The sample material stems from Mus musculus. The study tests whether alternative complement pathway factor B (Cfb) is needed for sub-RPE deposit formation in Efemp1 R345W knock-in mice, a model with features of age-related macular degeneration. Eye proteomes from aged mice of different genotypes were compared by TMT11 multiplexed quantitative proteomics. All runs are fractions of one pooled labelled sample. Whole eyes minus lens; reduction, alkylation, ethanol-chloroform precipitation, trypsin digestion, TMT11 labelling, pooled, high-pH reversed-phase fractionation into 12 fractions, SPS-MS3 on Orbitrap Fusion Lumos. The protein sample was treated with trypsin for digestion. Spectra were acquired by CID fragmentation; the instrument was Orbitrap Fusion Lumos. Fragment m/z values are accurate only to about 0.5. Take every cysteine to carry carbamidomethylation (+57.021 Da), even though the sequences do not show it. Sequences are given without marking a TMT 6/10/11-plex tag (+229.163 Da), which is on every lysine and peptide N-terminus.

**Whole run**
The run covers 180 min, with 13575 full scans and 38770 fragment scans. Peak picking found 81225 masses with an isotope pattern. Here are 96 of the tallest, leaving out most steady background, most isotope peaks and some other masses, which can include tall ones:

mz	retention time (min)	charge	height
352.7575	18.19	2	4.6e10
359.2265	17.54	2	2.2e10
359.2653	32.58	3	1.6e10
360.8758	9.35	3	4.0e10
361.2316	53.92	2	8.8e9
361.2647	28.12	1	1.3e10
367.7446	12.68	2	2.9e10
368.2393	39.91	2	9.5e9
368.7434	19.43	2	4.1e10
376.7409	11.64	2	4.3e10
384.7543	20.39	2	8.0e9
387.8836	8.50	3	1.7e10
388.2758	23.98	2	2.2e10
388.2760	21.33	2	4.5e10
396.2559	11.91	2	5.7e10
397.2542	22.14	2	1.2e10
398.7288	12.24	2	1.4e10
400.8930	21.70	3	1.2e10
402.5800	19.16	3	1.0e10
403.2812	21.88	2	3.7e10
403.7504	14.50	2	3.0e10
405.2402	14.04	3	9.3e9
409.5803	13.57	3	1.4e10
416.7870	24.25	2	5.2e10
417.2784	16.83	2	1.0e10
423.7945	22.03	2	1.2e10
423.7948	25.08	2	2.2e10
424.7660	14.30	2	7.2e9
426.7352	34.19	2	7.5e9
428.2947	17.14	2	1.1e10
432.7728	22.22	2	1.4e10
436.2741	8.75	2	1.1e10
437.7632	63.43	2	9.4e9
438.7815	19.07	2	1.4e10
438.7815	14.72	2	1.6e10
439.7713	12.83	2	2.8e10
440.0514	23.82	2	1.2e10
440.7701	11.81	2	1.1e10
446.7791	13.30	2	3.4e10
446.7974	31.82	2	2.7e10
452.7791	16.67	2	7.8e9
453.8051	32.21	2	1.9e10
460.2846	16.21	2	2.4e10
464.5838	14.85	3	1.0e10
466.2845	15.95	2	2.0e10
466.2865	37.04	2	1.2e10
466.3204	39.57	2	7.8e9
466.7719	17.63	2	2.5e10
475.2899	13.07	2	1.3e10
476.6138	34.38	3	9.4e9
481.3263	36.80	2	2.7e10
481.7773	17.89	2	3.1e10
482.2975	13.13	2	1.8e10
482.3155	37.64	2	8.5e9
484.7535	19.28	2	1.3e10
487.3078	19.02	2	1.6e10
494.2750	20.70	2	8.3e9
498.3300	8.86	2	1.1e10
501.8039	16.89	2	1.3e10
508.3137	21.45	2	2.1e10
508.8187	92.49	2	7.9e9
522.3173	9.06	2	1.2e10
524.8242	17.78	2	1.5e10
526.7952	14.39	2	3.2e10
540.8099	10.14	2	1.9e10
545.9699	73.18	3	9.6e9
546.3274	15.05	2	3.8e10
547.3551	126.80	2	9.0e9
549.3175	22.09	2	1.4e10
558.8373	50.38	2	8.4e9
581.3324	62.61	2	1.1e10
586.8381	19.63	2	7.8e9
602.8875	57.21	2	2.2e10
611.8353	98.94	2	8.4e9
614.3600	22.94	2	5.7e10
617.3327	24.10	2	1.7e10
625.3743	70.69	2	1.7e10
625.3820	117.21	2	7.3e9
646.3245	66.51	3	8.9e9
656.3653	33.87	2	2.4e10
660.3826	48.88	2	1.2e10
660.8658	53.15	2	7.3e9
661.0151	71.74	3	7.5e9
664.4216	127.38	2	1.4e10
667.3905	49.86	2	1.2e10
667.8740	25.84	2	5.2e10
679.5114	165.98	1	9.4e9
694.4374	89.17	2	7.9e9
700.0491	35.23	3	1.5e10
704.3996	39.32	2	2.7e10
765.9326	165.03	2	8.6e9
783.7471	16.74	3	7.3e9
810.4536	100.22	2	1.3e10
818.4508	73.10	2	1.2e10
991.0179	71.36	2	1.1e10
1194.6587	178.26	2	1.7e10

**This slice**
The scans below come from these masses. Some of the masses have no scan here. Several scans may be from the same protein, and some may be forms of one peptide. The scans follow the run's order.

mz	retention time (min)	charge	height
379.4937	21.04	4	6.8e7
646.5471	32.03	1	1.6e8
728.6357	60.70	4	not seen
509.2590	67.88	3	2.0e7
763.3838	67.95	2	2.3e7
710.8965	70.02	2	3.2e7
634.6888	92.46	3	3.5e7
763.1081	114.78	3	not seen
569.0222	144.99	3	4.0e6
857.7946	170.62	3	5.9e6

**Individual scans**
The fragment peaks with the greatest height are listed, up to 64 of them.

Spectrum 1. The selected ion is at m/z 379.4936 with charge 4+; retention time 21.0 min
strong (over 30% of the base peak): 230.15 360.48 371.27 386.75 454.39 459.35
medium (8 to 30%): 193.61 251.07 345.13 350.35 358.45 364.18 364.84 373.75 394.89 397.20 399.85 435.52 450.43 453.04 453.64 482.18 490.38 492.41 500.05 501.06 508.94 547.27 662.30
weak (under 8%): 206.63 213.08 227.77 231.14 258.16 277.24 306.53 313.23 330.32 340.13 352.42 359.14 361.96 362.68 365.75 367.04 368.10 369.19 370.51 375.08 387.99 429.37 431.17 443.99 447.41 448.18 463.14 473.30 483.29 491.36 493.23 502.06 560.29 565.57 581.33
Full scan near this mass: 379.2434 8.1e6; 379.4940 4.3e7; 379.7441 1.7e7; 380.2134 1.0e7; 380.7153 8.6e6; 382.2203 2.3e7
Peak annotations: 394.89 y5++, 459.35 y6++ +E, 508.94 y7++ +V, 193.61 b1++ +R, 364.18 b4++ +IVE, 399.85 b5++ +A, 435.52 b6++ +A, 492.41 b7++ +N
Best match: RIVEAANRK
Estimated probability: 98%
Competing matches: none
Protein: NADH dehydrogenase [ubiquinone] 1 alpha subcomplex assembly factor 2 (Ndufaf2, Q59J78)

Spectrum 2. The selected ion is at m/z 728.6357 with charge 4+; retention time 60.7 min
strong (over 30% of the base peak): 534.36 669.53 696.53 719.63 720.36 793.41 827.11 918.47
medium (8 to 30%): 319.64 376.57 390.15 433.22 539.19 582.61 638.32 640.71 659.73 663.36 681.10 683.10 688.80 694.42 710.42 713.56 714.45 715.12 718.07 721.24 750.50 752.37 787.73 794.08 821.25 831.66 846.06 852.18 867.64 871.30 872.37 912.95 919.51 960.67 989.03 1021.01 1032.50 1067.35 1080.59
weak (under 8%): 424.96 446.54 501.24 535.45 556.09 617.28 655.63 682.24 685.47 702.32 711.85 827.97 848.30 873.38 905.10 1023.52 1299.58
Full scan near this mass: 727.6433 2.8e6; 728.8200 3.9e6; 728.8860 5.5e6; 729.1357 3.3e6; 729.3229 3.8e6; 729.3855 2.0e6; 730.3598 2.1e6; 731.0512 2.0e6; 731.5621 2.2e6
Peak annotations: 433.22 y2+ +GK, 534.36 y3+ +T, 663.36 y4+ +E, 720.36 y5+ +G, 848.30 y6+ +Q, 1080.59 y17++, 871.30 y21+++, 501.24 b3+ +AAE, 638.32 b4+ +H, 319.64 b4++, 752.37 b5+ +N, 669.53 b8++ +PMK, 718.07 b9++ +P, 867.64 b12++ +EVA, 960.67 b14++ +GE, 989.03 b15++ +G, 750.50 b18+++ +SQG, 793.41 b19+++ +E, 827.11 b20+++ +T, 702.32 y5-H2O+, 918.47 y7-NH3+, 1032.50 b16++ or y16++, 535.45 y3+ iso1, 721.24 y5+ iso1, 919.51 y7-NH3+ iso1
Best match: AAEHNPMKPEVAGEGSQGETGK
Estimated probability: 99%
Competing matches: none
Protein: Speckle targeted PIP5K1A-regulated poly(A) polymerase (Tut1, Q8R3F9)

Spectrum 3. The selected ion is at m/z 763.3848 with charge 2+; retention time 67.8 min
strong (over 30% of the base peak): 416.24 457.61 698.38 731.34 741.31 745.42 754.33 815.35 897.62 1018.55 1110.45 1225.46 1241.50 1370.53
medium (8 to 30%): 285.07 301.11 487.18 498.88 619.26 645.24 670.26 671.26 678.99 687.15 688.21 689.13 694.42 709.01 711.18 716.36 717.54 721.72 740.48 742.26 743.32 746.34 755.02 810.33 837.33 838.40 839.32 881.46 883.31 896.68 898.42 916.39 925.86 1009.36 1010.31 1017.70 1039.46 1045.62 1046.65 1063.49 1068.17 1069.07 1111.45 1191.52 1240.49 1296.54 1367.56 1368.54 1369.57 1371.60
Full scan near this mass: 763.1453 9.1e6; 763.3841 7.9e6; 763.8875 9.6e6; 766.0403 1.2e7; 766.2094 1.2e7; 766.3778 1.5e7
Peak annotations: 711.18 y5+, 810.33 y6+ +V, 881.46 y7+ +A, 1039.46 y9+ +GT, 1110.45 y10+ +A, 1225.46 y11+ +D, 301.11 b1+ +A, 416.24 b2+ +D, 487.18 b3+ +A, 645.24 b5+ +GT, 716.36 b6+ +A, 815.35 b7+ +V, 916.39 b8+ +T, 1063.49 b9+ +F, 1191.52 b10+ +Q, 698.38 b6-H2O+, 754.33 parent-H2O++, 1111.45 y10+ iso1
Best match: ADAGTAVTFQCR
Estimated probability: 99%
Competing matches: none
Protein: Cartilage intermediate layer protein 2 (Cilp2, D3Z7H8)

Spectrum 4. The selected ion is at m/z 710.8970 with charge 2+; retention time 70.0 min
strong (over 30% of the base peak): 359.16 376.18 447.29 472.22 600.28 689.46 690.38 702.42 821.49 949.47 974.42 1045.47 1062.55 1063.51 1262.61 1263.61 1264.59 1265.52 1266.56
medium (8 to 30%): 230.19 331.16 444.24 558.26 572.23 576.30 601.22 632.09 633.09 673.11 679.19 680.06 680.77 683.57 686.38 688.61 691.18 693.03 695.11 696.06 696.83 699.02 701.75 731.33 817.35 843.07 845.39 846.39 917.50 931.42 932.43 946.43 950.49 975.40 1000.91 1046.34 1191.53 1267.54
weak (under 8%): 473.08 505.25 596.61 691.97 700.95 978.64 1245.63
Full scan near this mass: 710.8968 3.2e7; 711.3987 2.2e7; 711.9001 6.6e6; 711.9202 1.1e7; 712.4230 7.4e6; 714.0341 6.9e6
Peak annotations: 376.18 y1+ +K, 447.29 y2+ +A, 576.30 y3+ +E, 690.38 y4+ +N, 821.49 y5+ +M, 949.47 y6+ +Q, 1062.55 y7+ +I, 359.16 b1+ +E, 472.22 b2+ +I, 600.28 b3+ +Q, 731.33 b4+ +M, 845.39 b5+ +N, 974.42 b6+ +E, 1045.47 b7+ +A, 558.26 y3-H2O+, 931.42 y6-H2O+, 932.43 y6-NH3+, 331.16 a1+, 444.24 a2+, 572.23 a3+, 817.35 a5+, 946.43 a6+, 701.75 parent-H2O++, 473.08 b2+ iso1, 601.22 b3+ iso1, 846.39 b5+ iso1, 950.49 y6+ iso1, 975.40 b6+ iso1, 1046.34 b7+ iso1, 1063.51 y7+ iso1
Best match: EIQMNEAK
Estimated probability: 99%
Competing matches: none
Protein: Autophagy-related protein 16-1 (Atg16l1, Q8C0J2)

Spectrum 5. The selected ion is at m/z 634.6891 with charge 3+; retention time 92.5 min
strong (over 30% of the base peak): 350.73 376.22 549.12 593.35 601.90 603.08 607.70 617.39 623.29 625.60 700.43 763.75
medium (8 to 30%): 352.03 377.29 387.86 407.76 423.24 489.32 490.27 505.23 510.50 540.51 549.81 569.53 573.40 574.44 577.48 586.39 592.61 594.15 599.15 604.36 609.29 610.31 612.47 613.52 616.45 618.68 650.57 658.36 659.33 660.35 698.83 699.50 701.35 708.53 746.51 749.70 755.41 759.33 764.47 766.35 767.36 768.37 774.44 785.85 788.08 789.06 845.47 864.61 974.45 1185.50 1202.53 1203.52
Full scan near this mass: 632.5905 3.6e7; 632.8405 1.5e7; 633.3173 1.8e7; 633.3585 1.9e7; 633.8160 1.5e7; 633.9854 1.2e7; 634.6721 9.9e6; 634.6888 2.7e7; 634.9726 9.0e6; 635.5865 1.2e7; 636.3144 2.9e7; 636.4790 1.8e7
Peak annotations: 376.22 y1+ +K, 489.32 y2+ +I, 700.43 y4+ +PN, 350.73 y4++, 407.76 y5++ +N, 774.44 b5+, 845.47 b6+ +A, 423.24 b6++, 974.45 b7+ +E, 1202.53 b9+ +NN, 601.90 b9++, 650.57 b10++ +P, 763.75 b12++ +NI, 377.29 y1+ iso1, 490.27 y2+ iso1, 701.35 y4+ iso1, 1203.52 b9+ iso1
Best match: VLNM[Oxidation]AAENNPNIK
Estimated probability: 99%
Competing matches: none
Protein: Neurexin-3 (Nrxn3, Q6P9K9)

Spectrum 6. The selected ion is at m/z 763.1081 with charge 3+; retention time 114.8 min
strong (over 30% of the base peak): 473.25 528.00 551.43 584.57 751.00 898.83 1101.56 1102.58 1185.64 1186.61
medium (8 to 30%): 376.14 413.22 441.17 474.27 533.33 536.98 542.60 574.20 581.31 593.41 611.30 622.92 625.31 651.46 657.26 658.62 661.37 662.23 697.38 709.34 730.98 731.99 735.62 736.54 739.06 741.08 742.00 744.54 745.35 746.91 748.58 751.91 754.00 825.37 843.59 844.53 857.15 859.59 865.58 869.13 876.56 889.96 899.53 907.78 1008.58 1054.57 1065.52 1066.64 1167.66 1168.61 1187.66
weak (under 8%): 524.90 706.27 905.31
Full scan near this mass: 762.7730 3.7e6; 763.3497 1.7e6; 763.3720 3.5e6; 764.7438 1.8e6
Peak annotations: 376.14 y1+ +K, 473.25 y2+ +P, 574.20 y3+ +T, 661.37 y4+ +S, 876.56 y6+ +SQ, 1101.56 y8+ +PQ, 551.43 y8++, 658.62 y10++ +TL, 744.54 b6+, 843.59 b7+ +V, 536.98 b9++ +QT, 1185.64 b10+ +L, 593.41 b10++, 706.27 b12++ +PQ, 857.15 b15++ +SQS, 1054.57 b9-H2O+, 528.00 b9-H2O++, 1167.66 b10-H2O+, 584.57 b10-H2O++, 474.27 y2+ iso1, 662.23 y4+ iso1, 1102.58 y8+ iso1, 1186.61 b10+ iso1
Best match: TIAAASVQTLPQSQSTPK isolated at M+1
Estimated probability: 99%
Competing matches: none
Protein: POU domain, class 2, transcription factor 1 (Pou2f1, P25425)

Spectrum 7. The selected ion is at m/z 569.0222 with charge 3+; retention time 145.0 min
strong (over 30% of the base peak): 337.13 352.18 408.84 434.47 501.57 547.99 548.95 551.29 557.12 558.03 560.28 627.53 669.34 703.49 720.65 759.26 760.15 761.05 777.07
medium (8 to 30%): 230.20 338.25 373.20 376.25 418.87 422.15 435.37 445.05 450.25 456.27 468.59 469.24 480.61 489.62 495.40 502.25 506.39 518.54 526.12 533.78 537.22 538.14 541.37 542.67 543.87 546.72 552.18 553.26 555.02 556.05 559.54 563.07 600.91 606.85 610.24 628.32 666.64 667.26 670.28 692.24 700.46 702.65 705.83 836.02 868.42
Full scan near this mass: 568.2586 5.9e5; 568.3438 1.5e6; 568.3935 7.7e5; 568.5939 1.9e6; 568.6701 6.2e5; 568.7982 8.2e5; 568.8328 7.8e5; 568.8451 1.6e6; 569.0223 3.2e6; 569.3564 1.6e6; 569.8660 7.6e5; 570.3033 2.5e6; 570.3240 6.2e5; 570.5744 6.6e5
Peak annotations: 376.25 y1+ +K, 445.05 y6++, 501.57 y7++ +L, 703.49 b5+, 408.84 b6++ +L, 627.53 y3-H2O+, 702.65 y4+ or y11++, 563.07 parent-H2O+++
Best match: ATSLTLEGGRLK isolated at M+1
Estimated probability: 60%
Competing matches: none
Protein: Ubiquitin carboxyl-terminal hydrolase 32 (Usp32, F8VPZ3), if the peptide is right

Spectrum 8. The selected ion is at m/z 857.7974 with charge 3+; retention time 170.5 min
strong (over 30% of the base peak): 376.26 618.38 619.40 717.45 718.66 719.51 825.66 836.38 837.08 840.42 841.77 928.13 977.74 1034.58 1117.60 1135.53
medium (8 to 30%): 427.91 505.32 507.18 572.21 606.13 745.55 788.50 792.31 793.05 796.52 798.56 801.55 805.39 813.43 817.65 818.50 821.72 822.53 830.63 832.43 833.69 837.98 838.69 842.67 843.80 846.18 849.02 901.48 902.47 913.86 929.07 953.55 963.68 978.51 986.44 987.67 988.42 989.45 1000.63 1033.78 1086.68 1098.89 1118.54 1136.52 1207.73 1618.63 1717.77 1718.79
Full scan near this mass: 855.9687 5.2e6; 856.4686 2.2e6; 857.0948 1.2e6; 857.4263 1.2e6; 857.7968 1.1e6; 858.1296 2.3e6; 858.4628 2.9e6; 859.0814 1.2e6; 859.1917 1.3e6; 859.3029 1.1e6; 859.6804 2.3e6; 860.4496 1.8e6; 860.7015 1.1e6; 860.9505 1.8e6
Peak annotations: 376.26 y1+ +K, 505.32 y2+ +E, 618.38 y3+ +L, 717.45 y4+ +V, 427.91 y5++ +H, 953.55 y6+ +V, 606.13 y9++ +GAE, 792.31 y12++ +FPE, 836.38 y13++ +S, 1000.63 y16++ +SEI, 572.21 b3+ +VQD, 788.50 b5+ +SE, 901.48 b6+ +I, 988.42 b7+ +S, 1135.53 b8+ +F, 745.55 b12++, 1618.63 b13+ +E, 1717.77 b14+ +V, 928.13 b15++ +H, 977.74 b16++ +V, 1098.89 b18++ +LE, 1117.60 b8-H2O+, 619.40 y3+ iso1, 902.47 b6+ iso1, 1136.52 b8+ iso1, 1718.79 b14+ iso1
Best match: VQDSEISFPEGAEVHVLEK
Estimated probability: 99%
Competing matches: none
Protein: SH3 and PX domain-containing protein 2A (Sh3pxd2a, O89032)

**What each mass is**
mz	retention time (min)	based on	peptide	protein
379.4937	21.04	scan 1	RIVEAANRK	Ndufaf2
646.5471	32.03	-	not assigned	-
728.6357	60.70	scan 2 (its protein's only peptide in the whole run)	AAEHNPMKPEVAGEGSQGETGK	Tut1 (rests on one peptide)
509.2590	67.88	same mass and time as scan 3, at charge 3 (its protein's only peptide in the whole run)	ADAGTAVTFQCR	Cilp2 (rests on one peptide)
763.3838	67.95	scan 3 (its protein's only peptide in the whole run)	ADAGTAVTFQCR	Cilp2 (rests on one peptide)
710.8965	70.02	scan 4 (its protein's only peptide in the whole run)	EIQMNEAK	Atg16l1 (rests on one peptide)
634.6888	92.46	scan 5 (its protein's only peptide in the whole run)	VLNM[Oxidation]AAENNPNIK	Nrxn3 (rests on one peptide)
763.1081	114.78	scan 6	TIAAASVQTLPQSQSTPK isolated at M+1	Pou2f1
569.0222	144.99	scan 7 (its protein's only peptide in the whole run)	ATSLTLEGGRLK isolated at M+1 (uncertain)	Usp32, if the peptide is right (rests on one peptide)
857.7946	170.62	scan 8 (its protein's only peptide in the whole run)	VQDSEISFPEGAEVHVLEK	Sh3pxd2a (rests on one peptide)